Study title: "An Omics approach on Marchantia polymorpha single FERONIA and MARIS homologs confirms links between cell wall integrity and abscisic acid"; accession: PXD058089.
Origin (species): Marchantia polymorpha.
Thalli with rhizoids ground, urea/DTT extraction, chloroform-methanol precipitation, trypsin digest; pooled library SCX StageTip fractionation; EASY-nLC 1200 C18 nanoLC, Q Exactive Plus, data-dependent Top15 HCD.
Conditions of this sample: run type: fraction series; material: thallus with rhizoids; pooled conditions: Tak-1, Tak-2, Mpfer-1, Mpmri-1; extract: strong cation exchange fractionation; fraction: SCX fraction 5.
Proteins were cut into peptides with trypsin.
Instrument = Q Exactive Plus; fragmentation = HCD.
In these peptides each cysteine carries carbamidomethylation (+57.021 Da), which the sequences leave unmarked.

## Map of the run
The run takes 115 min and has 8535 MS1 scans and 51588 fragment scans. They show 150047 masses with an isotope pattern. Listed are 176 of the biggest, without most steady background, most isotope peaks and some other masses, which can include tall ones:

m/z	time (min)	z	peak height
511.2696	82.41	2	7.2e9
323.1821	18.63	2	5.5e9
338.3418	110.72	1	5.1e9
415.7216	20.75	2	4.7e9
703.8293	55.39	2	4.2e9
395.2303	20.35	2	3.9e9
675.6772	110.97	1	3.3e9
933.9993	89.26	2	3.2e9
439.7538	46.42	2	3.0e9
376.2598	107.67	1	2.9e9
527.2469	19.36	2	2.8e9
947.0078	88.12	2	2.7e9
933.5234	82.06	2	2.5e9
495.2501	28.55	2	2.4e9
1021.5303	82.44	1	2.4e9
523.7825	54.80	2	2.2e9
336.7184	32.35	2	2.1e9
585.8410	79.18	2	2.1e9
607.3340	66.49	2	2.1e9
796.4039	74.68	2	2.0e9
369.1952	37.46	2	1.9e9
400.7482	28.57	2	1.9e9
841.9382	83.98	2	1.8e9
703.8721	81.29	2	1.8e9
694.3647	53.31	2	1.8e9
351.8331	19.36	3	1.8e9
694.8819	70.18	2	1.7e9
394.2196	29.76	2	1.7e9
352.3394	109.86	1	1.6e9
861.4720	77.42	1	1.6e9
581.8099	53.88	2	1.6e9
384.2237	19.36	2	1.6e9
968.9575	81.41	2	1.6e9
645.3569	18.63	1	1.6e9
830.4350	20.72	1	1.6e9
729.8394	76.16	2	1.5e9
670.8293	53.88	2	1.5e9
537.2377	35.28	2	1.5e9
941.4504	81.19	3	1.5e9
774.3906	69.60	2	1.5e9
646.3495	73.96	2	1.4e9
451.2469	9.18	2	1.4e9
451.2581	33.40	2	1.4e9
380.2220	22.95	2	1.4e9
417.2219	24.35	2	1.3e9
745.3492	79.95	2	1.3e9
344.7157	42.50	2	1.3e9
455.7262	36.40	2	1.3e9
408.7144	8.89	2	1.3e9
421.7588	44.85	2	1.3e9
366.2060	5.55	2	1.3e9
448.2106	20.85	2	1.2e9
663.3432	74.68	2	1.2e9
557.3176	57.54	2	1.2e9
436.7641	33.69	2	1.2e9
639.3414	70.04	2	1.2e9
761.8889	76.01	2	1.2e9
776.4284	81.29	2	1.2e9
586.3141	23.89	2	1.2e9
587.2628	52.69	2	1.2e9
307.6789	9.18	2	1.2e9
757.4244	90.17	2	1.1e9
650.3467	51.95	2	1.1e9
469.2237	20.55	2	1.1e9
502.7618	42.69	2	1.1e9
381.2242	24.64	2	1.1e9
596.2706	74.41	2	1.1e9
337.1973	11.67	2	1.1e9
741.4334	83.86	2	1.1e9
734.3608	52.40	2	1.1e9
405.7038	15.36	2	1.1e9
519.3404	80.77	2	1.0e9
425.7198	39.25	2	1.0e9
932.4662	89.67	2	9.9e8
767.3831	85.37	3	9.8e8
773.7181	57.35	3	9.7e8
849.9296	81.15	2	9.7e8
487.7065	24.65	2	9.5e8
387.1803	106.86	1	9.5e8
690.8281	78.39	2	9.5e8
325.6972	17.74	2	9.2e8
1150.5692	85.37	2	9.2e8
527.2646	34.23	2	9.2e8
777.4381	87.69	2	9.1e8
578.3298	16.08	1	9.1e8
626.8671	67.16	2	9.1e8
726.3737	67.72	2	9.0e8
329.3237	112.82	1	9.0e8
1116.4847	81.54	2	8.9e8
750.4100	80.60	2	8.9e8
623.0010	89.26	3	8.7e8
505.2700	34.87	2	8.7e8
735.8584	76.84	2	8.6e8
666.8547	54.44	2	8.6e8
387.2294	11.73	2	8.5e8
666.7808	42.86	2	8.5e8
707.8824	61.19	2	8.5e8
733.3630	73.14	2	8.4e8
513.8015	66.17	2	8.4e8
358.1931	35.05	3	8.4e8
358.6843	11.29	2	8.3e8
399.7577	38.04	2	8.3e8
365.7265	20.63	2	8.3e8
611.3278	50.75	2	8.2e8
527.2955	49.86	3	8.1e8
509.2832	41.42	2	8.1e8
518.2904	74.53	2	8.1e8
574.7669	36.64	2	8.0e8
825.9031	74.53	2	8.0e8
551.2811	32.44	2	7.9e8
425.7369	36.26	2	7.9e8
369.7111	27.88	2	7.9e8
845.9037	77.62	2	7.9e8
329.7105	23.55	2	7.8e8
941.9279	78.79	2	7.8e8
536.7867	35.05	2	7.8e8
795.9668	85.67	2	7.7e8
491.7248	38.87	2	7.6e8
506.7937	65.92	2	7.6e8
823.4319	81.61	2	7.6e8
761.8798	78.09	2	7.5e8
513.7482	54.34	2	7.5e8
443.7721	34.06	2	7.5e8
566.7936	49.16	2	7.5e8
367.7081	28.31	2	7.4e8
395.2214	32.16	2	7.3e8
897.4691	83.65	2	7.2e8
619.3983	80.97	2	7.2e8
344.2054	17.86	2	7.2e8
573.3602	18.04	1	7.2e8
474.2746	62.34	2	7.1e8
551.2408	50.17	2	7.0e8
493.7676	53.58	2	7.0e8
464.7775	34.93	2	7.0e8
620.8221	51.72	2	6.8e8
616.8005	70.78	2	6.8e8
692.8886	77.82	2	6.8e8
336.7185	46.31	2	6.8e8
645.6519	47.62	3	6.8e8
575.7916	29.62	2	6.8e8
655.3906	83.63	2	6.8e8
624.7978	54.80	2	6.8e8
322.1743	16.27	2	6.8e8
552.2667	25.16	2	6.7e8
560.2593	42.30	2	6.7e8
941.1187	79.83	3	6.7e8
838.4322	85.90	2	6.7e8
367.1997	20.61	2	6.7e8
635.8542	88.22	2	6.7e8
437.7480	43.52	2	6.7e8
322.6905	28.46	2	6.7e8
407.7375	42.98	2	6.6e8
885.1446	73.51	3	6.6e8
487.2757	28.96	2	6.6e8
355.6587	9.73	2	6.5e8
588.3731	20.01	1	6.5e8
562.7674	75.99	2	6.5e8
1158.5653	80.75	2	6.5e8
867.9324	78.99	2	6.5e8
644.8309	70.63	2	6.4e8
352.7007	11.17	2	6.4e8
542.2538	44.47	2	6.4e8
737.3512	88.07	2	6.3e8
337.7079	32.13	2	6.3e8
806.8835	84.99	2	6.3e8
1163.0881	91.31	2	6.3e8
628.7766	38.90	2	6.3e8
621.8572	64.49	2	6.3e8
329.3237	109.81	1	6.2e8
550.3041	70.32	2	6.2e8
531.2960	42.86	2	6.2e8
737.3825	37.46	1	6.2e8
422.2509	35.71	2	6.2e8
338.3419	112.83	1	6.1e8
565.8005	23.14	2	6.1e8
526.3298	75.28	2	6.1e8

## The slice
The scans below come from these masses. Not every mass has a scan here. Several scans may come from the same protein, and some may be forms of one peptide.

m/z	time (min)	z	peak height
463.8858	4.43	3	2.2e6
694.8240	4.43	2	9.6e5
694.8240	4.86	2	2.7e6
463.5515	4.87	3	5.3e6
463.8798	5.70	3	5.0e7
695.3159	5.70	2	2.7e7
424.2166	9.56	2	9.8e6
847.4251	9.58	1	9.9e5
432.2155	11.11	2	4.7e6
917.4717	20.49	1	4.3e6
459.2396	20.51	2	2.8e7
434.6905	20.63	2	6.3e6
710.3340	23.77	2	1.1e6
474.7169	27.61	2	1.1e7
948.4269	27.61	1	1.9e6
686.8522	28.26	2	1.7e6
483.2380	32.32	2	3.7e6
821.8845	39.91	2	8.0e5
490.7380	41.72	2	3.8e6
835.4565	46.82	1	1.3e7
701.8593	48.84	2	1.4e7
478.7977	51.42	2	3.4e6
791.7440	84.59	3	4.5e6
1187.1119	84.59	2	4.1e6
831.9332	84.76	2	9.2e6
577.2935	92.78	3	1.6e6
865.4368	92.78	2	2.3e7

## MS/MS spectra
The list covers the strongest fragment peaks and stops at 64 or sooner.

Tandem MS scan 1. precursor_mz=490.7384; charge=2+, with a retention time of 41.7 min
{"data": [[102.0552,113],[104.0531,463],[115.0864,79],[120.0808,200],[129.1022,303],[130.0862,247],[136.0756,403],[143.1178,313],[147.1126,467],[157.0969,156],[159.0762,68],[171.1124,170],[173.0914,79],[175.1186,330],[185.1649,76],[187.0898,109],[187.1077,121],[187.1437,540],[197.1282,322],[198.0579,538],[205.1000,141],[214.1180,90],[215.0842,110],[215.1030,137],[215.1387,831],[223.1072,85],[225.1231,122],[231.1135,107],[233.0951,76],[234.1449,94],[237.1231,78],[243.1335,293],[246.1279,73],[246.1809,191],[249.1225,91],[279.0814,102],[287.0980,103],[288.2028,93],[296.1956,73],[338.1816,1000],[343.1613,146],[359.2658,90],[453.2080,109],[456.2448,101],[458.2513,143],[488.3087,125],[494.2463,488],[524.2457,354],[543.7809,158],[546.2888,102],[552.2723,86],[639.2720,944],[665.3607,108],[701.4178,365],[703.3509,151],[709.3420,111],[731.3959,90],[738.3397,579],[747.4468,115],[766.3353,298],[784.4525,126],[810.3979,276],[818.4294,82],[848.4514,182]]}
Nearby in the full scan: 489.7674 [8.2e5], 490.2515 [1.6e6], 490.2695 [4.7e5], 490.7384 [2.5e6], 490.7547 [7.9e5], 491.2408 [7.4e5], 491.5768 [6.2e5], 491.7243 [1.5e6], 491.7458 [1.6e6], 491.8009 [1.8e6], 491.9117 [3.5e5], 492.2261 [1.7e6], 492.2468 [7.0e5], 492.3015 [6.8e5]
Peak labels:
338.1816 y2
639.2720 y5
215.1387 a2
738.3397 y6
136.0756 imm Y
524.2457 y4
175.1186 y1
243.1335 b2
225.1231 b2-H2O
102.0552 a1
453.2080 y3
Proposed peptide: ELVDADYR, probability 0.99
From: Methyltransferase type 11 domain-containing protein (AXG93_4324s1160, A0A176VZY2)

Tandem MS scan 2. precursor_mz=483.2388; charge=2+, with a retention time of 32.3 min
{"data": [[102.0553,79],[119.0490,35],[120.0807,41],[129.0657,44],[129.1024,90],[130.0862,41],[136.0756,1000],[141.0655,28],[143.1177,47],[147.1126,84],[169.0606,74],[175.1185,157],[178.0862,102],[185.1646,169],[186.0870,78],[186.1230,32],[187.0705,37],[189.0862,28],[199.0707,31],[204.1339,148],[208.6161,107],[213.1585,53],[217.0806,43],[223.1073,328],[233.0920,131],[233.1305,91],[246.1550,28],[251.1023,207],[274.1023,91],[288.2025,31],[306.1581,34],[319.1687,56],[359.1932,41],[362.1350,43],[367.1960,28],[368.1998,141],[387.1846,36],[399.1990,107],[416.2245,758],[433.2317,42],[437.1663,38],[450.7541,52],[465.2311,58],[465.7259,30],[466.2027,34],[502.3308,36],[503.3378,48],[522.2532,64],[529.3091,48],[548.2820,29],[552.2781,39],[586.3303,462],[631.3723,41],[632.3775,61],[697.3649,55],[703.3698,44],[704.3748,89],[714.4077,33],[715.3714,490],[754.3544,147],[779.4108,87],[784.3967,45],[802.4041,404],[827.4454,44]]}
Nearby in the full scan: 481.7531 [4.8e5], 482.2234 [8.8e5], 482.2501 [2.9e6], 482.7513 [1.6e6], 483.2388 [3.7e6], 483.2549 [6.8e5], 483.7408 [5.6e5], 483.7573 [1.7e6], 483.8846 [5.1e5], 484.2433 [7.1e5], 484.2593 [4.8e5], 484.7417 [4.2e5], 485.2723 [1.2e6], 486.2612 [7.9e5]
Peak labels:
136.0756 imm Y
416.2245 y4
715.3714 y7
586.3303 y6
802.4041 y8
223.1073 a2
251.1023 b2
175.1185 y1
233.0920 b2-H2O
399.1990 y4-NH3
208.6161 y4++
274.1023 int(SEG)
102.0553 imm E
169.0606 int(EG-H2O)
319.1687 y3
697.3649 y7-H2O
529.3091 y5
784.3967 y8-H2O
217.0806 int(SE)
362.1350 b3-H2O
437.1663 b4
187.0705 int(EG)
387.1846 int(SEGL)
199.0707 int(SE-H2O)
189.0862 int(SE-CO)
Proposed peptide: YSEGLPGSR, probability 0.99
From: Serine hydroxymethyltransferase (AXG93_1962s1250, A0A176WDF2)

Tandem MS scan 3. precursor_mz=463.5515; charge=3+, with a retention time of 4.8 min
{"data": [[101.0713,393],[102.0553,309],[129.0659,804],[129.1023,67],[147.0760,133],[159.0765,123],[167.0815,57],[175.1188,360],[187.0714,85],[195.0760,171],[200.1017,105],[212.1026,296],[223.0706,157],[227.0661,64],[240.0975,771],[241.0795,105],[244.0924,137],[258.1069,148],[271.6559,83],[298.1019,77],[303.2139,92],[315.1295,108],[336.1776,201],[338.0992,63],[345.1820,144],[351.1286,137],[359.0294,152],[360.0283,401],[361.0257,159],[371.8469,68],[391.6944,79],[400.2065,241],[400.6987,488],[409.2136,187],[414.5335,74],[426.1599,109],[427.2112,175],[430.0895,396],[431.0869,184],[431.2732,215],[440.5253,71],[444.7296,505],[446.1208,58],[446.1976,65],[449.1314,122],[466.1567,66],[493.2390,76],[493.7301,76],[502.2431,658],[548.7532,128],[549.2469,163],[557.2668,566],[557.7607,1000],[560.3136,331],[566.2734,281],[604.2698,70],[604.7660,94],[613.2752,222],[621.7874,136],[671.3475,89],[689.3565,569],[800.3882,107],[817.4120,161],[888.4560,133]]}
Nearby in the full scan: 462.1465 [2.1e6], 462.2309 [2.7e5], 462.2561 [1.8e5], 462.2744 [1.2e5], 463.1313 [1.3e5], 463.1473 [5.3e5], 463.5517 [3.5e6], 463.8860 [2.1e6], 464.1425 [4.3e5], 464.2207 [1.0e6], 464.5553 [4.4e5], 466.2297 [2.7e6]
Peak labels:
557.7607 y9-NH3++
240.0975 b2-H2O
502.2431 y8++
689.3565 y5
557.2668 y9-H2O++
444.7296 y7++
400.6987 y6-NH3++
101.0713 imm Q
175.1188 y1
560.3136 y4
102.0553 a1
566.2734 y9++
400.2065 y6-H2O++
431.2732 y3
336.1776 y5-H2O++
409.2136 y6++
817.4120 y6
258.1069 b2
345.1820 y5++
244.0924 int(QD)
621.7874 y10-NH3++
888.4560 y7
159.0765 int(DA-CO)
315.1295 int(QDA)
800.3882 y6-NH3
241.0795 b2-NH3
200.1017 int(AQ)
303.2139 y2
671.3475 y5-H2O
187.0714 int(DA)
271.6559 y4-H2O++
493.2390 y8-H2O++
493.7301 y8-NH3++
Proposed peptide: EQQDAQEEQKR, probability 0.99
From: a variant or close relative of Uncharacterized protein (Mp_4g02860, A0AAF6B5N4)

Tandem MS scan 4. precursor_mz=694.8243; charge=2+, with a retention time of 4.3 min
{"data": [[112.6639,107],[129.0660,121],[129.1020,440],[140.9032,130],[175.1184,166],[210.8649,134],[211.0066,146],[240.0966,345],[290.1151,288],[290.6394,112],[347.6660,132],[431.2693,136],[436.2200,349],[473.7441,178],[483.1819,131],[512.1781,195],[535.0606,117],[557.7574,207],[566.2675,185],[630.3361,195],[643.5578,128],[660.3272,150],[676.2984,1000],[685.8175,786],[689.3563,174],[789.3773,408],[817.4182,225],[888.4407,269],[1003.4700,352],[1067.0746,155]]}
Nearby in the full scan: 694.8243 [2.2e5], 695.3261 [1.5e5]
The same neutral mass as scan 3, at another charge. The peaks in common include that scan's y1, y3, y5, y6, y7 and y9++.
Peak labels:
685.8175 parent-H2O++
1003.4700 y8
436.2200 y7-NH3++
240.0966 b2-H2O
888.4407 y7
817.4182 y6
557.7574 y9-NH3++
566.2675 y9++
689.3563 y5
175.1184 y1
431.2693 y3
483.1819 b4-H2O
Proposed peptide: EQQDAQEEQKR, probability 0.99
From: a variant or close relative of Uncharacterized protein (Mp_4g02860, A0AAF6B5N4)

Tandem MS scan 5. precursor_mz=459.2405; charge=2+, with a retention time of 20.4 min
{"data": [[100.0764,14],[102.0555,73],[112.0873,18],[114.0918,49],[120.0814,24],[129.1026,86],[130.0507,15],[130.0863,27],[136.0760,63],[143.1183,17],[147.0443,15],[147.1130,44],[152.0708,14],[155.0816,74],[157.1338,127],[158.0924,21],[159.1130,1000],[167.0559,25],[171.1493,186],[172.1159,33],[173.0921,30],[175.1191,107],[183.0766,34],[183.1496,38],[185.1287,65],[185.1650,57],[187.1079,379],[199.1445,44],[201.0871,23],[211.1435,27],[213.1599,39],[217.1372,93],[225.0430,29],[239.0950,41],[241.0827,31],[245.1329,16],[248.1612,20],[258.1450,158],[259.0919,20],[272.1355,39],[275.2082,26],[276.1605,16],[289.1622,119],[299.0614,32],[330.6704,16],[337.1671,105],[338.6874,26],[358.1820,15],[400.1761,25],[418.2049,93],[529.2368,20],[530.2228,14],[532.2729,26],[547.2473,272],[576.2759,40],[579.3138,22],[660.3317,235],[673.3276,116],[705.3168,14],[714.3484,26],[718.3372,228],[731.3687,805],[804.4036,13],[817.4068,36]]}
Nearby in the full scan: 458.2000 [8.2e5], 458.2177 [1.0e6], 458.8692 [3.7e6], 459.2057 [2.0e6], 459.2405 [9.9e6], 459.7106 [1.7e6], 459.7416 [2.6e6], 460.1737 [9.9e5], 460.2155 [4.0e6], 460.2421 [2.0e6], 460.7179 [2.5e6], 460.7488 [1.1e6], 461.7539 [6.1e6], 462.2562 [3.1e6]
Peak labels:
159.1130 a2
731.3687 y6
187.1079 b2
547.2473 y4
660.3317 y5
258.1450 b3
157.1338 int(AL-CO)
289.1622 y2
175.1191 y1
418.2049 y3
102.0555 imm E
185.1287 int(AL)
272.1355 y2-NH3
241.0827 int(EE-H2O)
714.3484 y6-NH3
158.0924 y1-NH3
529.2368 y4-H2O
259.0919 int(EE)
112.0873 imm R-NH3
330.6704 y5++
530.2228 y4-NH3
Proposed peptide: SVALEENR, probability 0.90
From: TBCC domain-containing protein 1 (AXG93_3661s1320, A0A176VKM6)

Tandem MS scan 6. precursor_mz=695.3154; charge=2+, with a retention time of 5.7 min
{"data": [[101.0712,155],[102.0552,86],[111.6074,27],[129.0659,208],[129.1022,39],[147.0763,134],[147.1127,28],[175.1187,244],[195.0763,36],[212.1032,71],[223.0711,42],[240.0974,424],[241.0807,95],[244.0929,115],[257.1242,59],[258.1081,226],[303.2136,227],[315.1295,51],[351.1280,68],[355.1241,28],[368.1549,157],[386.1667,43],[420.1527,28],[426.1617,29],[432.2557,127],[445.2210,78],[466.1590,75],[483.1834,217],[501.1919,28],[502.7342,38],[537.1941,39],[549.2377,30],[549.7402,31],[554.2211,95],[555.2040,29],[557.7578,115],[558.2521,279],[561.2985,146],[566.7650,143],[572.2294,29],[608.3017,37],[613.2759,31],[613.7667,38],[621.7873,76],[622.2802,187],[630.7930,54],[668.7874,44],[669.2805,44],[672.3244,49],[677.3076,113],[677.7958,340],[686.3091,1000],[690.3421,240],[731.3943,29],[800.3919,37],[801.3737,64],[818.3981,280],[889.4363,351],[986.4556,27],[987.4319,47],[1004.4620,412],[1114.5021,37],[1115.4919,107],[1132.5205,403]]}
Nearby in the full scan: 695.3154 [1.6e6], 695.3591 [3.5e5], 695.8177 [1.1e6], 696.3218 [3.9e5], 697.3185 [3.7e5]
Peak labels:
686.3091 parent-H2O++
240.0974 b2-H2O
1004.4620 y8
1132.5205 y9
889.4363 y7
818.3981 y6
558.2521 y9-NH3++
175.1187 y1
690.3421 y5
303.2136 y2
258.1081 b2
483.1834 b4-H2O
622.2802 y10-NH3++
368.1549 b3-H2O
101.0712 imm Q
561.2985 y4
566.7650 y9++
432.2557 y3
557.7578 y9-H2O++
244.0929 int(QD)
1115.4919 y9-NH3
554.2211 b5-H2O
241.0807 b2-NH3
102.0552 a1
445.2210 y7++
621.7873 y10-H2O++
801.3737 y6-NH3
257.1242 int(QQ)
630.7930 y10++
315.1295 int(QDA)
672.3244 y5-H2O
987.4319 y8-NH3
386.1667 b3
502.7342 y8++
1114.5021 y9-H2O
800.3919 y6-H2O
572.2294 b5
555.2040 b5-NH3
501.1919 b4
986.4556 y8-H2O
Proposed peptide: EQQDAQEEEKR, probability 0.99
From: Uncharacterized protein (Mp_4g02860, A0AAF6B5N4)

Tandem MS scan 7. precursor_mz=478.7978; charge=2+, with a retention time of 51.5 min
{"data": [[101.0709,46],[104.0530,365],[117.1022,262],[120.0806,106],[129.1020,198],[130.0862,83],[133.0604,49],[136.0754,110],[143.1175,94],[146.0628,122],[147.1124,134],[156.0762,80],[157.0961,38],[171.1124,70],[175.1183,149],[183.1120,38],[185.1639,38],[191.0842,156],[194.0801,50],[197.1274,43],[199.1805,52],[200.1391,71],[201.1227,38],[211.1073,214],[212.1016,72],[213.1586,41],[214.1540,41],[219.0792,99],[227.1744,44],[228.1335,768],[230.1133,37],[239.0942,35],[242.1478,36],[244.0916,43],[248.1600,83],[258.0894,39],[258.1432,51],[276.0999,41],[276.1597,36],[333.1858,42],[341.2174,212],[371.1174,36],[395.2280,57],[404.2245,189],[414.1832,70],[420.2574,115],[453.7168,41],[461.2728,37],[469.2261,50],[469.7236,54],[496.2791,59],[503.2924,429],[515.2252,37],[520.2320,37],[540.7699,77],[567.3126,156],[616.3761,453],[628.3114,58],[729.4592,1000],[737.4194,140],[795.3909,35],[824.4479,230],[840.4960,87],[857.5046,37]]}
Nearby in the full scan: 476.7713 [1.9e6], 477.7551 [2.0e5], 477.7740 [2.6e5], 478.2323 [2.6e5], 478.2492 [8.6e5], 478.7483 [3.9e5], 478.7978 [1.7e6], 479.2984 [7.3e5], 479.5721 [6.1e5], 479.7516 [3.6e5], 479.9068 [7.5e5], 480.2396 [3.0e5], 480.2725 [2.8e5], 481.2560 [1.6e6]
Peak labels:
729.4592 y7
228.1335 b2
616.3761 y6
503.2924 y5
211.1073 b2-NH3
341.2174 b3
404.2245 y4
175.1183 y1
420.2574 y8-H2O++
143.1175 int(VA-CO)
840.4960 y8-NH3
212.1016 int(ASA-H2O)
200.1391 a2
171.1124 int(VA)
199.1805 int(LI-CO)
258.1432 int(VAS)
101.0709 imm Q
227.1744 int(LI)
333.1858 y3
214.1540 int(QL-CO)
213.1586 int(IV)
185.1639 int(IV-CO)
230.1133 int(ASA)
242.1478 int(QL)
Proposed peptide: VQLIVASAR, probability 0.99
From: TBCC domain-containing protein 1 (AXG93_3661s1320, A0A176VKM6)

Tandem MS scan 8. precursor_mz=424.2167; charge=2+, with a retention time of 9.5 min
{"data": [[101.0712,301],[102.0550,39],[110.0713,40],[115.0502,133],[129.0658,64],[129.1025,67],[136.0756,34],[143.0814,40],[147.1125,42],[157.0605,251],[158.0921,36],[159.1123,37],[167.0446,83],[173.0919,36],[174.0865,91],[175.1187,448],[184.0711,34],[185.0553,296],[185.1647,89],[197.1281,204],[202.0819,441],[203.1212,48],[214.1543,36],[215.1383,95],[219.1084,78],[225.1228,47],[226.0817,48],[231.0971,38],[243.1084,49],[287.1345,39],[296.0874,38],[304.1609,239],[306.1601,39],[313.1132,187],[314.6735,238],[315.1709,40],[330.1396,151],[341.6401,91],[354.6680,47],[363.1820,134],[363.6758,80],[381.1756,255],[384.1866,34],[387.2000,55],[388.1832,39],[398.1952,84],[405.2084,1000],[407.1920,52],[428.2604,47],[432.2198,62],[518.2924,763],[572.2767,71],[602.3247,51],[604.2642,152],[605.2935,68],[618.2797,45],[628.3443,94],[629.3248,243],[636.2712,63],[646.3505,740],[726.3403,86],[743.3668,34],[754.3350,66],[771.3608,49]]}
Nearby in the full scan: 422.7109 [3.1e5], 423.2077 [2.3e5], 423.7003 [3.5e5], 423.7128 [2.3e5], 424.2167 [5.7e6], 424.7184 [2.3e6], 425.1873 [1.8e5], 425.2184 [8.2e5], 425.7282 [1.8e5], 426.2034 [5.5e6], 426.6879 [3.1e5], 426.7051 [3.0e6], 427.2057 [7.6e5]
Peak labels:
405.2084 y3
518.2924 y4
646.3505 y5
175.1187 y1
202.0819 b2
101.0712 imm Q
185.0553 b2-NH3
629.3248 y5-NH3
304.1609 y2
314.6735 y5-H2O++
197.1281 int(LT-H2O)
313.1132 b3-NH3
330.1396 b3
215.1383 int(LT)
628.3443 y5-H2O
174.0865 a2
387.2000 y3-H2O
243.1084 int(NQ)
388.1832 y3-NH3
287.1345 y2-NH3
102.0550 imm E
231.0971 int(TE)
158.0921 y1-NH3
184.0711 b2-H2O
743.3668 y6-NH3
Proposed peptide: SNQLTER, probability 0.99
From: Serine hydroxymethyltransferase (AXG93_1962s1250, A0A176WDF2)

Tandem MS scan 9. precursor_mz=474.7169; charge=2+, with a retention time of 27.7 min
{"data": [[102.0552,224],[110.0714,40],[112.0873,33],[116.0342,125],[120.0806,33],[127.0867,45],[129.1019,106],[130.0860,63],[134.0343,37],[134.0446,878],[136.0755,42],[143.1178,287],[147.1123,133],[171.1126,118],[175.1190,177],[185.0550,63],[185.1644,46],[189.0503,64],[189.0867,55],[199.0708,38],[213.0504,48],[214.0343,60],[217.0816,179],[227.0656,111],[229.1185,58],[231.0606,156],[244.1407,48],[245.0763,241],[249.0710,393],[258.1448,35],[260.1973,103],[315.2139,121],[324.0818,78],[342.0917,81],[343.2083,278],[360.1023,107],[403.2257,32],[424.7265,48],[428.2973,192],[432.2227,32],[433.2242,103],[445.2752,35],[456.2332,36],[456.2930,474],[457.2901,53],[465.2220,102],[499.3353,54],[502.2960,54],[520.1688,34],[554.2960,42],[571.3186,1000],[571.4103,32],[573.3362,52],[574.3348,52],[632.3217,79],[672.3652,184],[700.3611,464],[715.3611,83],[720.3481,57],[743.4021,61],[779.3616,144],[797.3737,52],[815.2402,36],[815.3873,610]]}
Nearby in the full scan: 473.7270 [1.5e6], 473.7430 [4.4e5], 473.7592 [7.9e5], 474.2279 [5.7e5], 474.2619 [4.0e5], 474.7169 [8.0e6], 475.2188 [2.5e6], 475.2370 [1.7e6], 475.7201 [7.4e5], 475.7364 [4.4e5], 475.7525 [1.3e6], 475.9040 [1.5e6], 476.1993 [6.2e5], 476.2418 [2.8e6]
Peak labels:
571.3186 b5
134.0446 y1
815.3873 b7
456.2930 b4
700.3611 b6
249.0710 y2
343.2083 b3
245.0763 int(DE)
102.0552 imm E
428.2973 a4
672.3652 a6
217.0816 int(DE-CO)
231.0606 y2-H2O
116.0342 y1-H2O
315.2139 a3
227.0656 int(DE-H2O)
360.1023 y3-H2O
229.1185 int(LD)
797.3737 b7-H2O
244.1407 b2
554.2960 b5-NH3
112.0873 imm R-NH3
Proposed peptide: RSVLDEDD, probability 0.99
From: Uncharacterized protein (Mp_4g02860, A0AAF6B5N4)

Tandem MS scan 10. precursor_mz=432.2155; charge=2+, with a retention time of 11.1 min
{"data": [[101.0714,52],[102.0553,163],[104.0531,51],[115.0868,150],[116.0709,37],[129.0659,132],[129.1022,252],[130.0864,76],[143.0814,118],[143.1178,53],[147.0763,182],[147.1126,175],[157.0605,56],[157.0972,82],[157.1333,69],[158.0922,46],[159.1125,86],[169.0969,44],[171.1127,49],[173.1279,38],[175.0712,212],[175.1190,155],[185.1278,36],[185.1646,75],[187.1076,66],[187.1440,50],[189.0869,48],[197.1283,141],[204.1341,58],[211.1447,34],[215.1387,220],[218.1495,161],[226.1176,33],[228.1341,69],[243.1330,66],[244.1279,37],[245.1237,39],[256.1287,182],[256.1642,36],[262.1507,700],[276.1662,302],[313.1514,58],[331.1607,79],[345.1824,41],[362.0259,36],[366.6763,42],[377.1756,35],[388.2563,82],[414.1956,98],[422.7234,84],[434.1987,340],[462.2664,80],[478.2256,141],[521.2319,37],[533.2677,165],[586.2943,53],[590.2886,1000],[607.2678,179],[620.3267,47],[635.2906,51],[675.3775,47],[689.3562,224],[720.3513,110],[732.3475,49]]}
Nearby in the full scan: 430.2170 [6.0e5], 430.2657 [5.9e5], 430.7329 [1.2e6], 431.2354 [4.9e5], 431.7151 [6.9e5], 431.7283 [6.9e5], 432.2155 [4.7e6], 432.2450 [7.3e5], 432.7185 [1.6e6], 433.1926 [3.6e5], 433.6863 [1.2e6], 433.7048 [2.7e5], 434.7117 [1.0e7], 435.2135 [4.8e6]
Peak labels:
262.1507 y2
434.1987 y4
533.2677 y5
175.1190 y1
331.1607 b4
313.1514 b4-H2O
158.0922 y1-NH3
245.1237 y2-NH3
244.1279 b3
377.1756 y3
226.1176 b3-H2O
Proposed peptide: TAASVGDSR, probability 0.90

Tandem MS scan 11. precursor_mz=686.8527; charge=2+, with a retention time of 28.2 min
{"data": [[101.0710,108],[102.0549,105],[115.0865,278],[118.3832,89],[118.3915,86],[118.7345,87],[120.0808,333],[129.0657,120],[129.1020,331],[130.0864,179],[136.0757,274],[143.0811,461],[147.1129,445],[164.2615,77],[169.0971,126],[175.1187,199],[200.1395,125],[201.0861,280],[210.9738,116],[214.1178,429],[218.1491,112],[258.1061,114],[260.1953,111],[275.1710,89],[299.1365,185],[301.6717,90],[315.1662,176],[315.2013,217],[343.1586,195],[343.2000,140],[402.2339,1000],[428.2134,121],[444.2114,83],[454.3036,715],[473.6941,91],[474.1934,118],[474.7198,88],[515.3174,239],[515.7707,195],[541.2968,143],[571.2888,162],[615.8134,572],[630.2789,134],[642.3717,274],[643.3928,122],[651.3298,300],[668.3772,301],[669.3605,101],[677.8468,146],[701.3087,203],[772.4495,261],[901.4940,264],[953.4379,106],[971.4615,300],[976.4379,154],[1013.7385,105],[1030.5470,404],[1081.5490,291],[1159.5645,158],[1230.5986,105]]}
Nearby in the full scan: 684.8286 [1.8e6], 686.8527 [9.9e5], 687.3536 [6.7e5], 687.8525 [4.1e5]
Peak labels:
402.2339 y4
615.8134 y11++
143.0811 b2
147.1129 y1
214.1178 b3
1030.5470 y9
129.1020 y1-H2O
651.3298 y12++
971.4615 b9
201.0861 int(AE)
115.0865 a2
901.4940 y8
772.4495 y7
515.3174 y5
343.1586 b4
515.7707 y9++
130.0864 y1-NH3
315.1662 a4
571.2888 y10-H2O++
1159.5645 y10
677.8468 parent-H2O++
200.1395 y2-H2O
218.1491 y2
1230.5986 y11
102.0549 imm E
Proposed peptide: AAAEEEEKLPSAK, probability 0.99
From: EVE domain-containing protein (Mp_5g17020, A0AAF6BJ77)

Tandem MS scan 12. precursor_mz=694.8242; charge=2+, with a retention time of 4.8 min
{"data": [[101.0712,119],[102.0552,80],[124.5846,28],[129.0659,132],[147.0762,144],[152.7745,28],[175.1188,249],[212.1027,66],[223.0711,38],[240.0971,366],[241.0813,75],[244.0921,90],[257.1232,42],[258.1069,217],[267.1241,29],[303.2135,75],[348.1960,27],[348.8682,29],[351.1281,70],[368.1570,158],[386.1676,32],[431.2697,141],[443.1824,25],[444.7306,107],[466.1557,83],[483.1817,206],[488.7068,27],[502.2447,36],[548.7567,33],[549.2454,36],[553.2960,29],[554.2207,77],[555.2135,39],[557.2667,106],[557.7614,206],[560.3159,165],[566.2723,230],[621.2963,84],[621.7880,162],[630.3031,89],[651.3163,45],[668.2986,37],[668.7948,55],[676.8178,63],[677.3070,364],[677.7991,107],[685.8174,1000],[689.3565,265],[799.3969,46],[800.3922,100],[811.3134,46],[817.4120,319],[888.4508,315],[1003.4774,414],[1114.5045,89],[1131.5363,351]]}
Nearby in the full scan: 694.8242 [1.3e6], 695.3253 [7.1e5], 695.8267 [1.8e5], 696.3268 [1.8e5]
The same precursor as scan 4. Recurring here: that scan's y1, y3, y5, y6, y7, y8 and y9++.
Peak labels:
685.8174 parent-H2O++
1003.4774 y8
240.0971 b2-H2O
1131.5363 y9
817.4120 y6
888.4508 y7
689.3565 y5
175.1188 y1
566.2723 y9++
258.1069 b2
557.7614 y9-NH3++
483.1817 b4-H2O
560.3159 y4
621.7880 y10-NH3++
368.1570 b3-H2O
431.2697 y3
101.0712 imm Q
444.7306 y7++
557.2667 y9-H2O++
800.3922 y6-NH3
244.0921 int(QD)
630.3031 y10++
1114.5045 y9-NH3
621.2963 y10-H2O++
102.0552 a1
554.2207 b5-H2O
303.2135 y2
241.0813 b2-NH3
799.3969 y6-H2O
811.3134 b7-H2O
257.1232 int(QQ)
502.2447 y8++
386.1676 b3
Proposed peptide: EQQDAQEEQKR, probability 0.99
From: a variant or close relative of Uncharacterized protein (Mp_4g02860, A0AAF6B5N4)

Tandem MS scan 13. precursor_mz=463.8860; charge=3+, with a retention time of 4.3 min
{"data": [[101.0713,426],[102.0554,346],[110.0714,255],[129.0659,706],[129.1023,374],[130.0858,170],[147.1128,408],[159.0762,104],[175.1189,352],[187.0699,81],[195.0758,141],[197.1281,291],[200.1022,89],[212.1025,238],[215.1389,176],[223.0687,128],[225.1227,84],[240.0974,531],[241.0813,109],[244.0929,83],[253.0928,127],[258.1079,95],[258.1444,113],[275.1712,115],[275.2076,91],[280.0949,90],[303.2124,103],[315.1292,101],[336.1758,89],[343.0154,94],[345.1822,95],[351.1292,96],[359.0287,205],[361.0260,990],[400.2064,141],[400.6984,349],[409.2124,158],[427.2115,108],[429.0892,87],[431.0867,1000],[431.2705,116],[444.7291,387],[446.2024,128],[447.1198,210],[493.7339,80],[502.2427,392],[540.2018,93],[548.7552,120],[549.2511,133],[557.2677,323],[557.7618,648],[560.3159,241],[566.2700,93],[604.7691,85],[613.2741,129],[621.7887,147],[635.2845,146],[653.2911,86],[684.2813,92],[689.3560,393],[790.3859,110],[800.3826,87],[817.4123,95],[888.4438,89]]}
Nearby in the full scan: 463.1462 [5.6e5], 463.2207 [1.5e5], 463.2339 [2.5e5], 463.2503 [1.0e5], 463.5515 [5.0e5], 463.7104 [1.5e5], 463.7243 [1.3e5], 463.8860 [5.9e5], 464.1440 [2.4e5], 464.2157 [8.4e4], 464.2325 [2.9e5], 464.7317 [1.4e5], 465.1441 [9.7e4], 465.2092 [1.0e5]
Peak labels:
557.7618 y9-NH3++
240.0974 b2-H2O
101.0713 imm Q
689.3560 y5
502.2427 y8++
444.7291 y7++
175.1189 y1
400.6984 y6-NH3++
102.0554 a1
557.2677 y9-H2O++
560.3159 y4
409.2124 y6++
621.7887 y10-NH3++
400.2064 y6-H2O++
431.2705 y3
241.0813 b2-NH3
303.2124 y2
315.1292 int(QDA)
258.1079 b2
345.1822 y5++
817.4123 y6
566.2700 y9++
336.1758 y5-H2O++
888.4438 y7
800.3826 y6-NH3
493.7339 y8-NH3++
Proposed peptide: EQQDAQEEQKR with an M+1 precursor, probability 0.99
From: a variant or close relative of Uncharacterized protein (Mp_4g02860, A0AAF6B5N4)

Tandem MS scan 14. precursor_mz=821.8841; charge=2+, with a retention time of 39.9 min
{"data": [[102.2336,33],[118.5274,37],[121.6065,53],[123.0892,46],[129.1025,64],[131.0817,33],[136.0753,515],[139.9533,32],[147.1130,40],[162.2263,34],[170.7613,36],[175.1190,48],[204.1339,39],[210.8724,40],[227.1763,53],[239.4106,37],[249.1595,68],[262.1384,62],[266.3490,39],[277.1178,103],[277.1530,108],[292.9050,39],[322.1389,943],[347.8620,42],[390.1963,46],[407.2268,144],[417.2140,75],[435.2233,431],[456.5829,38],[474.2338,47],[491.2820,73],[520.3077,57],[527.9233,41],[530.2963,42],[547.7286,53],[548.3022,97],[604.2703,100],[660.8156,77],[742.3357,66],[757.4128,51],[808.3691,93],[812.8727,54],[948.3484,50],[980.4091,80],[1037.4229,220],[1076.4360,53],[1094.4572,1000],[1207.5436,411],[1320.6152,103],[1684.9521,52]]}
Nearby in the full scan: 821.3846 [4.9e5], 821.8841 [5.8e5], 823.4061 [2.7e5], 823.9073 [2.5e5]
Peak labels:
1094.4572 y11
322.1389 b3
136.0753 imm Y
435.2233 b4
1207.5436 y12
1037.4229 y10
407.2268 a4
277.1530 int(YL)
1320.6152 y13
604.2703 y12++
548.3022 b5
808.3691 y7
980.4091 y9
660.8156 y13++
417.2140 b4-H2O
491.2820 y4
249.1595 int(YL-CO)
742.3357 y14++
129.1025 y1-H2O
262.1384 y2
520.3077 a5
812.8727 parent-NH3++
227.1763 int(LL)
1076.4360 y11-H2O
547.7286 y11++
530.2963 b5-H2O
147.1130 y1
131.0817 a2
Proposed peptide: SAYLLGGGDSDDTKDK with an M+1 precursor, probability 0.99
From: Uncharacterized protein (AXG93_1550s1140, A0A176WQ12)

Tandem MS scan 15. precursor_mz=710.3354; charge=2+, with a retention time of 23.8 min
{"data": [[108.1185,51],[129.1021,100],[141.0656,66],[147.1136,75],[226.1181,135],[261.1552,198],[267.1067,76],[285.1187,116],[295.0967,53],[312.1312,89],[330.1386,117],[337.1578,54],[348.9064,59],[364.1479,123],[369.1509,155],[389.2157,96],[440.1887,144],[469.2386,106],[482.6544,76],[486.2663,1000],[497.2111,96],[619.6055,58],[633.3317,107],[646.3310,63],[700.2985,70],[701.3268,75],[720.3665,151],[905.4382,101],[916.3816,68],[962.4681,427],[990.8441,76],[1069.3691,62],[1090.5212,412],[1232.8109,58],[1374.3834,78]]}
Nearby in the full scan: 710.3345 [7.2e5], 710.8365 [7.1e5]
Peak labels:
486.2663 y4
962.4681 y9
1090.5212 y11
261.1552 y2
369.1509 b6-H2O
720.3665 y6
440.1887 b7-H2O
226.1181 int(PQ)
330.1386 b5
633.3317 y5
469.2386 y4-NH3
905.4382 y8
129.1021 y1-H2O
389.2157 y3
497.2111 b8-H2O
312.1312 b5-H2O
701.3268 parent-H2O++
147.1136 y1
700.2985 b10
916.3816 b12-H2O
Proposed peptide: SGGGAGAGGQSFPQNK, probability 0.99
From: Uncharacterized protein (Mp_4g02860, A0AAF6B5N4)

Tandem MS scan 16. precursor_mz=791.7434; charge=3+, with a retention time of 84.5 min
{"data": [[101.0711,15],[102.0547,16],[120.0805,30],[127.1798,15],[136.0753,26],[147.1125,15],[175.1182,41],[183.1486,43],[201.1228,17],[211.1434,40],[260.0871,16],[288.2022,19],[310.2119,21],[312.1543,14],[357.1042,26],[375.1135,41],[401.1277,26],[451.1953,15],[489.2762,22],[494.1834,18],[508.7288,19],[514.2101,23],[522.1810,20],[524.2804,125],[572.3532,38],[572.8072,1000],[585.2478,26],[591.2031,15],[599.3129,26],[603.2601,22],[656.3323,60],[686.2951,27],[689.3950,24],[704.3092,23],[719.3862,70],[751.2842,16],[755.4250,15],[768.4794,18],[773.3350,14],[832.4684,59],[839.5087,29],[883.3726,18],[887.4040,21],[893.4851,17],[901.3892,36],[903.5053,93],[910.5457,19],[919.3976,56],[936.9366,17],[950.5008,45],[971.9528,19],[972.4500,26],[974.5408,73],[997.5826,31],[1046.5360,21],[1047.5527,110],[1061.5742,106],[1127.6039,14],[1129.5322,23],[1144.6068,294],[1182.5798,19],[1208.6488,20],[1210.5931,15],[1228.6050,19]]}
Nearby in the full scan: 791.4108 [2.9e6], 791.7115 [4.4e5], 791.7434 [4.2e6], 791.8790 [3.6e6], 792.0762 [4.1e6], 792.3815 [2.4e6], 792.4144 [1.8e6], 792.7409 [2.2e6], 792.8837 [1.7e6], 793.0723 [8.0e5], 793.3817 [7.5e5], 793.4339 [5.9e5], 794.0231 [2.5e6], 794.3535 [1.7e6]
Peak labels:
572.8072 y11++
1144.6068 y11
524.2804 y10++
1047.5527 y10
919.3976 b9
950.5008 y9
183.1486 int(PL-CO)
175.1182 y1
211.1434 int(PL)
901.3892 b9-H2O
120.0805 imm F
686.2951 b7-H2O
585.2478 b6-H2O
401.1277 b4-H2O
689.3950 y6
514.2101 b5-H2O
704.3092 b7
1129.5322 b11
603.2601 b6
489.2762 y4
310.2119 int(PLV)
288.2022 y2
1228.6050 b12
893.4851 y8
201.1228 int(TV)
102.0547 a1
101.0711 imm Q
1210.5931 b12-H2O
773.3350 b8-H2O
Proposed peptide: ESSDLATSQPLVPPGGFTVSNIR with an M+1 precursor, probability 0.99
From: DUF6817 domain-containing protein (AXG93_1520s1090, A0A176VJI5)

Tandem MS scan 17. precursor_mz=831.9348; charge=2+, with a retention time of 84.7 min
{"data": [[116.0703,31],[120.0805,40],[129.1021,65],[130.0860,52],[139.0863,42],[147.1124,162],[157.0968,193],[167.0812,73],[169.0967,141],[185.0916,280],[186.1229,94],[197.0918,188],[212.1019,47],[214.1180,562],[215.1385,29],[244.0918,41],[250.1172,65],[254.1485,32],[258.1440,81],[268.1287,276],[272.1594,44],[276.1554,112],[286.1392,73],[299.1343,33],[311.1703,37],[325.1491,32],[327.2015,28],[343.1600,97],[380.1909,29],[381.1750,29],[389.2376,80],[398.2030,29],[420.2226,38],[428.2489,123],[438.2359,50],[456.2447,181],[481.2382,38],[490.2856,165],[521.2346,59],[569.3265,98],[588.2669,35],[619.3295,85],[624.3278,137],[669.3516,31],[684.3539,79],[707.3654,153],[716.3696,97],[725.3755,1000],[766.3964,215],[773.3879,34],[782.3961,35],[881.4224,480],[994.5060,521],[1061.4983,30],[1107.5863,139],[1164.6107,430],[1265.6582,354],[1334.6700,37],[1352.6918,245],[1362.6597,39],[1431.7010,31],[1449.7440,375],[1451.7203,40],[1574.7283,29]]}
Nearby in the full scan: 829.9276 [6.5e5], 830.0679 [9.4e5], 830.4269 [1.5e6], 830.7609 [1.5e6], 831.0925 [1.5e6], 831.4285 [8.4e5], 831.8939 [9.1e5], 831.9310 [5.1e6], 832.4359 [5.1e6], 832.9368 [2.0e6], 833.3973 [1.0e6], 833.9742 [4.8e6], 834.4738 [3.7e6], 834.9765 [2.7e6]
Peak labels:
725.3755 y13++
214.1180 b2
994.5060 y8
881.4224 y7
1164.6107 y10
1449.7440 y13
1265.6582 y11
185.0916 int(PS)
268.1287 int(PST-H2O)
1352.6918 y12
766.3964 y6
157.0968 int(PS-CO)
197.0918 b2-NH3
456.2447 int(PSTGL)
490.2856 y4
147.1124 y1
1107.5863 y9
624.3278 y11-H2O++
276.1554 y2
569.3265 int(PSTGLI)
343.1600 int(PSTG)
716.3696 y13-H2O++
186.1229 a2
619.3295 y5
258.1440 y2-H2O
389.2376 y3
286.1392 int(PST)
167.0812 int(PS-H2O)
129.1021 y1-H2O
130.0860 y1-NH3
212.1019 int(NP)
272.1594 int(TGL)
120.0805 imm F
481.2382 b5-H2O
311.1703 b3
1334.6700 y12-H2O
782.3961 y14++
773.3879 y14-H2O++
299.1343 int(NPS)
254.1485 int(TGL-H2O)
669.3516 b7
398.2030 b4
215.1385 int(TL)
381.1750 b4-NH3
380.1909 b4-H2O
Proposed peptide: VNPSTGLIDFETLEK, probability 0.99
From: Serine hydroxymethyltransferase (AXG93_1962s1250, A0A176WDF2)

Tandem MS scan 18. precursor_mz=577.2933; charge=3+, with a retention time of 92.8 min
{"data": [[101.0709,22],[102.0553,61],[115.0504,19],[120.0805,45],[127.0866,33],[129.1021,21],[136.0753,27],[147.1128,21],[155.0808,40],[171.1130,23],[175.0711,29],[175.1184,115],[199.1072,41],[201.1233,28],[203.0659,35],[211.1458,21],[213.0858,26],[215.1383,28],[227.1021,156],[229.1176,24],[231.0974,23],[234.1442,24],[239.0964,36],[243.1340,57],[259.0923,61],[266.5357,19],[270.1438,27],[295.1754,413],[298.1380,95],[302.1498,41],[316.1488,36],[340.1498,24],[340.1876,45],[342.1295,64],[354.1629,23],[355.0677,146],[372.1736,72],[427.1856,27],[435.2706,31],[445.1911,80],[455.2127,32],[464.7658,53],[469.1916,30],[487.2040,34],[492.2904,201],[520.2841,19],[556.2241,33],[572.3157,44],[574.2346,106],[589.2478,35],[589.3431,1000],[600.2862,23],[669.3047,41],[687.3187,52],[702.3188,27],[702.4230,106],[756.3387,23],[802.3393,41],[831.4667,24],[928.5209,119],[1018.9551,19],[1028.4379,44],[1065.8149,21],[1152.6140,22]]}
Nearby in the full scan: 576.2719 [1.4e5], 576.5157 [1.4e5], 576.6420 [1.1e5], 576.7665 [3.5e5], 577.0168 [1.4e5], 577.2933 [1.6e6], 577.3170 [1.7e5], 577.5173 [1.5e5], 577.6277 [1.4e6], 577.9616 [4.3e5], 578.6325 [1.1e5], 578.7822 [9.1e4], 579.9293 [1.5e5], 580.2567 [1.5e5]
Peak labels:
589.3431 y5
295.1754 y5++
492.2904 y4
227.1021 int(PE)
928.5209 y8
175.1184 y1
574.2346 b5
702.4230 y6
298.1380 b3-H2O
445.1911 b4
372.1736 int(LEE)
342.1295 int(DPE)
102.0553 imm E
259.0923 int(EE)
243.1340 int(LE)
464.7658 y8++
687.3187 b6
340.1876 int(PEL)
120.0805 imm F
1028.4379 b9
572.3157 y5-NH3
802.3393 b7
199.1072 int(PE-CO)
669.3047 b6-H2O
302.1498 int(PGF)
155.0808 int(PG)
316.1488 b3
203.0659 b2
487.2040 int(EEID)
127.0866 int(PG-CO)
556.2241 b5-H2O
455.2127 int(EIDP)
435.2706 y3
175.0711 a2
201.1233 int(SL)
215.1383 int(LE-CO)
427.1856 b4-H2O
213.0858 int(DP)
831.4667 y7
229.1176 int(ID)
231.0974 int(EE-CO)
354.1629 int(LEE-H2O)
Proposed peptide: DSLEEIDPELPGFLR, probability 0.99
From: DUF6817 domain-containing protein (AXG93_1520s1090, A0A176VJI5)

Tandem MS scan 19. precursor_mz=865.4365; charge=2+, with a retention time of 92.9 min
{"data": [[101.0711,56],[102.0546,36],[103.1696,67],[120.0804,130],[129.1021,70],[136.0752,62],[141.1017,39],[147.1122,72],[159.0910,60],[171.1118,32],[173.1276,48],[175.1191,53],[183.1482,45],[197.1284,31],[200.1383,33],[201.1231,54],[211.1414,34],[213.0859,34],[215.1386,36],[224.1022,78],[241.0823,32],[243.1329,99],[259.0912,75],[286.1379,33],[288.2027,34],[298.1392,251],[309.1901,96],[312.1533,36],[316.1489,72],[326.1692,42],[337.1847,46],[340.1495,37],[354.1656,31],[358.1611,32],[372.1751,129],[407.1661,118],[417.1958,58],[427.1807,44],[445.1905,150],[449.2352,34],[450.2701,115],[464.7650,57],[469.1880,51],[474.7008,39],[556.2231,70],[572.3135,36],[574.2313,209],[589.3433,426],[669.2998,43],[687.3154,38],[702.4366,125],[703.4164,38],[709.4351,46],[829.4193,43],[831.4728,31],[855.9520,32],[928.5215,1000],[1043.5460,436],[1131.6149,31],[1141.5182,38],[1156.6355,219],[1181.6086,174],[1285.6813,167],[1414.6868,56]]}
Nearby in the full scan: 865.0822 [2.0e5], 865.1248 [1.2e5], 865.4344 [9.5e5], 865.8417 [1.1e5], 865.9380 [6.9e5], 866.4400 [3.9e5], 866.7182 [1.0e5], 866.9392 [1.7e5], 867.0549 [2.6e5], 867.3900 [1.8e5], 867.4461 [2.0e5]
Same neutral mass as scan 18, at another charge and at about the same time. The peaks in common include scan 18's b5, b6, y1, y5, y6, y7, y8 and y8++.
Peak labels:
928.5215 y8
1043.5460 y9
589.3433 y5
298.1392 b3-H2O
1156.6355 y10
574.2313 b5
1285.6813 y11
445.1905 b4
120.0804 imm F
372.1751 int(LEE)
702.4366 y6
243.1329 int(LE)
259.0912 int(EE)
316.1489 b3
556.2231 b5-H2O
417.1958 a4
464.7650 y8++
201.1231 int(SL)
175.1191 y1
173.1276 int(SL-CO)
183.1482 int(LP-CO)
427.1807 b4-H2O
669.2998 b6-H2O
326.1692 int(IDP)
1141.5182 b10
687.3154 b6
340.1495 int(EID-H2O)
102.0546 imm E
215.1386 int(LE-CO)
572.3135 y5-NH3
288.2027 y2
213.0859 int(DP)
211.1414 int(LP)
241.0823 int(EE-H2O)
358.1611 int(EID)
831.4728 y7
354.1656 int(LEE-H2O)
Proposed peptide: DSLEEIDPELPGFLR, probability 0.99
From: DUF6817 domain-containing protein (AXG93_1520s1090, A0A176VJI5)

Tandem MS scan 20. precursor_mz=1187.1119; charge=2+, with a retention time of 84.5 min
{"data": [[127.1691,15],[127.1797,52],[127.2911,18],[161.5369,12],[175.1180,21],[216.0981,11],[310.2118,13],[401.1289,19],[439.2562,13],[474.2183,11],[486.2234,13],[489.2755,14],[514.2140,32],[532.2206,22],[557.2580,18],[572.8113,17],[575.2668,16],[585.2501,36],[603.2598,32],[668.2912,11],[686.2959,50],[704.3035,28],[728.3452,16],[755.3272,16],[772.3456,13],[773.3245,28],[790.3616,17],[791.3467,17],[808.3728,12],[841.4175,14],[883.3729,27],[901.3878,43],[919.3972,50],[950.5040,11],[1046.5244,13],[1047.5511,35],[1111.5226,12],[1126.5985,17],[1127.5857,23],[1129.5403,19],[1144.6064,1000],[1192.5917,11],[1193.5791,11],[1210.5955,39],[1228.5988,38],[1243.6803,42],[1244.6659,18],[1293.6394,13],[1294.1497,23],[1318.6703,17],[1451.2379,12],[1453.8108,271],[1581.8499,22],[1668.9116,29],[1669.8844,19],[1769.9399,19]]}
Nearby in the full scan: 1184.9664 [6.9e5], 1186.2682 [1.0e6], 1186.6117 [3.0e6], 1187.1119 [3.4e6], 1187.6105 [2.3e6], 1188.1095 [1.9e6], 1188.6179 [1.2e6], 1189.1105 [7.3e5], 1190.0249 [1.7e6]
Peak labels:
1144.6064 y11
1453.8108 y14
919.3972 b9
686.2959 b7-H2O
901.3878 b9-H2O
1243.6803 y12
1210.5955 b12-H2O
1228.5988 b12
585.2501 b6-H2O
1047.5511 y10
603.2598 b6
514.2140 b5-H2O
1668.9116 y16
773.3245 b8-H2O
704.3035 b7
1127.5857 y11-NH3
1581.8499 y15
532.2206 b5
175.1180 y1
1769.9399 y17
1129.5403 b11
401.1289 b4-H2O
572.8113 y11++
1126.5985 y11-H2O
791.3467 b8
575.2668 a6
489.2755 y4
310.2118 int(PLV)
1111.5226 b11-H2O
216.0981 int(SQ)
950.5040 y9
Proposed peptide: ESSDLATSQPLVPPGGFTVSNIR with an M+1 precursor, probability 0.99
From: DUF6817 domain-containing protein (AXG93_1520s1090, A0A176VJI5)

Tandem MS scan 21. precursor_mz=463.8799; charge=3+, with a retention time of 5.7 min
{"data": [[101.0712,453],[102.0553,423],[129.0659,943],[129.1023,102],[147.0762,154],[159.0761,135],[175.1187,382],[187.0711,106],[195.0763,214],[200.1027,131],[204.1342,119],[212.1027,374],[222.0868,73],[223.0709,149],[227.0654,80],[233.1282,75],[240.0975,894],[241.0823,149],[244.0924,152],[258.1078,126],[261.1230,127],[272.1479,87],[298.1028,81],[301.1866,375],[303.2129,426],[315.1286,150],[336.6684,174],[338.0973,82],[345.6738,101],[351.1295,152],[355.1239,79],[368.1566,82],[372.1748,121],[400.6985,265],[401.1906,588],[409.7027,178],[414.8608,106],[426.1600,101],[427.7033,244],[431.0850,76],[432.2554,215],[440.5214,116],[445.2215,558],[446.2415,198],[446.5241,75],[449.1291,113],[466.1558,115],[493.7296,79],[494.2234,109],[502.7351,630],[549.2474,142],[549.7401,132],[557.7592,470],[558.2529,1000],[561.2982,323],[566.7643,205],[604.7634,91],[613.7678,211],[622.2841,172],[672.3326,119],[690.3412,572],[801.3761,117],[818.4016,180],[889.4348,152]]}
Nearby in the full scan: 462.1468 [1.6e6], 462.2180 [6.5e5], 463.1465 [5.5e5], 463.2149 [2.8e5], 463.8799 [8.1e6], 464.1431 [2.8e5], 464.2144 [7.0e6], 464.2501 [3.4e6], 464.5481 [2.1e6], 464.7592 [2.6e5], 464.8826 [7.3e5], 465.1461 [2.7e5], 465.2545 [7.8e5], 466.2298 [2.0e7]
The same neutral mass as scan 6, at another charge and at about the same time. Recurring here: that scan's y3, y4, y5, y6, y7, y7++, y8++ and y9++.
Peak labels:
558.2529 y9-NH3++
240.0975 b2-H2O
502.7351 y8++
401.1906 y6-NH3++
690.3412 y5
445.2215 y7++
557.7592 y9-H2O++
101.0712 imm Q
303.2129 y2
102.0553 a1
175.1187 y1
561.2982 y4
400.6985 y6-H2O++
432.2554 y3
566.7643 y9++
818.4016 y6
409.7027 y6++
336.6684 y5-H2O++
622.2841 y10-NH3++
889.4348 y7
244.0924 int(QD)
315.1286 int(QDA)
241.0823 b2-NH3
159.0761 int(DA-CO)
200.1027 int(AQ)
258.1078 b2
672.3326 y5-H2O
801.3761 y6-NH3
494.2234 y8-NH3++
187.0711 int(DA)
345.6738 y5++
272.1479 y4-H2O++
368.1566 b3-H2O
493.7296 y8-H2O++
Proposed peptide: EQQDAQEEEKR, probability 0.99
From: Uncharacterized protein (Mp_4g02860, A0AAF6B5N4)

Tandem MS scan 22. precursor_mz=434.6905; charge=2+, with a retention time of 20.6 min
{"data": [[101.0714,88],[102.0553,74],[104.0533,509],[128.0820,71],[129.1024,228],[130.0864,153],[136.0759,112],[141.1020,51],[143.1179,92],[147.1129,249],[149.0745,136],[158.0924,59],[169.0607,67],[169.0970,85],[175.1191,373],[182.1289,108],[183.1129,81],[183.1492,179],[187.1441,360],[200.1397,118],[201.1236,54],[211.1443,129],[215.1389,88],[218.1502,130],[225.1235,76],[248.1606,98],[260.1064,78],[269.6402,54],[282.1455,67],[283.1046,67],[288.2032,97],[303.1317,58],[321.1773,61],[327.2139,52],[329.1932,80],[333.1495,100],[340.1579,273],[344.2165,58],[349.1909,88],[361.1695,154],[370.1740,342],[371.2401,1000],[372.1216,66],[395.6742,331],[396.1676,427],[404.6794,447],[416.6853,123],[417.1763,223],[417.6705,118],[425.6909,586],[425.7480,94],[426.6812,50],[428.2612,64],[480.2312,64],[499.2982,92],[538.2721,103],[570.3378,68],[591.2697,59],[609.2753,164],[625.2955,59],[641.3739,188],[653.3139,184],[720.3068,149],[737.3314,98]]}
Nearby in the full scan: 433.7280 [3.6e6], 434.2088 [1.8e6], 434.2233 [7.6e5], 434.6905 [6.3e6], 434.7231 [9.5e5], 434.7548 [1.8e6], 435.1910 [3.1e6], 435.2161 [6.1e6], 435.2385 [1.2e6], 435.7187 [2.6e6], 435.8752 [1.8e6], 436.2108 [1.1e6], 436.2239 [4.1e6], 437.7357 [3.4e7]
Peak labels:
104.0533 imm M
147.1129 y1
129.1024 y1-H2O
609.2753 y5
130.0864 y1-NH3
720.3068 y6-NH3
218.1502 y2
200.1397 y2-H2O
737.3314 y6
349.1909 y3
101.0714 imm Q
260.1064 b2
102.0553 imm E
372.1216 b3-NH3
480.2312 y4
201.1236 y2-NH3
Proposed peptide: MQEMMAK, probability 0.99
From: Uncharacterized protein (Mp_4g02860, A0AAF6B5N4)

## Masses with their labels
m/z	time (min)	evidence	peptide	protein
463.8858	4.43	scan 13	EQQDAQEEQKR with an M+1 precursor	a variant or close relative of Uncharacterized protein (A0AAF6B5N4)
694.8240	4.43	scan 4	EQQDAQEEQKR	a variant or close relative of Uncharacterized protein (A0AAF6B5N4)
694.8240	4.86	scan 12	EQQDAQEEQKR	a variant or close relative of Uncharacterized protein (A0AAF6B5N4)
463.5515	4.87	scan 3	EQQDAQEEQKR	a variant or close relative of Uncharacterized protein (A0AAF6B5N4)
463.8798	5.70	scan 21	EQQDAQEEEKR	Uncharacterized protein (A0AAF6B5N4)
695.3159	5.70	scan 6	EQQDAQEEEKR	Uncharacterized protein (A0AAF6B5N4)
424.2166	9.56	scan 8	SNQLTER	Serine hydroxymethyltransferase (A0A176WDF2)
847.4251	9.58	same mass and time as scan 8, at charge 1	SNQLTER	Serine hydroxymethyltransferase (A0A176WDF2)
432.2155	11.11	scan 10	TAASVGDSR	-
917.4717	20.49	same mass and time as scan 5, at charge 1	SVALEENR	TBCC domain-containing protein 1 (A0A176VKM6)
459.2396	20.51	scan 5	SVALEENR	TBCC domain-containing protein 1 (A0A176VKM6)
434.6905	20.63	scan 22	MQEMMAK	Uncharacterized protein (A0AAF6B5N4)
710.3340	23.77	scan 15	SGGGAGAGGQSFPQNK	Uncharacterized protein (A0AAF6B5N4)
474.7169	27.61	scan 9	RSVLDEDD	Uncharacterized protein (A0AAF6B5N4)
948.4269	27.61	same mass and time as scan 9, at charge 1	RSVLDEDD	Uncharacterized protein (A0AAF6B5N4)
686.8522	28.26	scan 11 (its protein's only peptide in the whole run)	AAAEEEEKLPSAK	EVE domain-containing protein (A0AAF6BJ77) (rests on one peptide)
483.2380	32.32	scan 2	YSEGLPGSR	Serine hydroxymethyltransferase (A0A176WDF2)
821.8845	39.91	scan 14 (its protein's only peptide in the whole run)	SAYLLGGGDSDDTKDK with an M+1 precursor	Uncharacterized protein (A0A176WQ12) (rests on one peptide)
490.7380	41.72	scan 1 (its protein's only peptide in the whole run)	ELVDADYR	Methyltransferase type 11 domain-containing protein (A0A176VZY2) (rests on one peptide)
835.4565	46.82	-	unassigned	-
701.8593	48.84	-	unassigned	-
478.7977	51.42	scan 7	VQLIVASAR	TBCC domain-containing protein 1 (A0A176VKM6)
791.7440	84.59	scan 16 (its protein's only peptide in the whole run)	ESSDLATSQPLVPPGGFTVSNIR with an M+1 precursor	DUF6817 domain-containing protein (A0A176VJI5) (rests on one peptide)
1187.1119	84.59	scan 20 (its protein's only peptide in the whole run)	ESSDLATSQPLVPPGGFTVSNIR with an M+1 precursor	DUF6817 domain-containing protein (A0A176VJI5) (rests on one peptide)
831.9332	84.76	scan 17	VNPSTGLIDFETLEK	Serine hydroxymethyltransferase (A0A176WDF2)
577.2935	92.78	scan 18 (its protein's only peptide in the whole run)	DSLEEIDPELPGFLR	DUF6817 domain-containing protein (A0A176VJI5) (rests on one peptide)
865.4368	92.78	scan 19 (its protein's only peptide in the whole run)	DSLEEIDPELPGFLR	DUF6817 domain-containing protein (A0A176VJI5) (rests on one peptide)

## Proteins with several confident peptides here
- Scans 2, 8 and 17: 3 peptides of Serine hydroxymethyltransferase (AXG93_1962s1250, A0A176WDF2). These scans cover residues 64-70, 294-302 and 396-410 of its 714 residues.
- Scans 3, 4, 6, 9, 12, 13, 15, 21 and 22: 5 peptides of Uncharacterized protein (Mp_4g02860, A0AAF6B5N4) or of its close relatives.
- Scans 5 and 7: 2 peptides of TBCC domain-containing protein 1 (AXG93_3661s1320, A0A176VKM6). These scans cover residues 415-423 and 581-588 of its 627 residues.
- Scans 16, 18, 19 and 20: 2 peptides of DUF6817 domain-containing protein (AXG93_1520s1090, A0A176VJI5). These scans cover residues 31-45 and 157-179 of its 486 residues.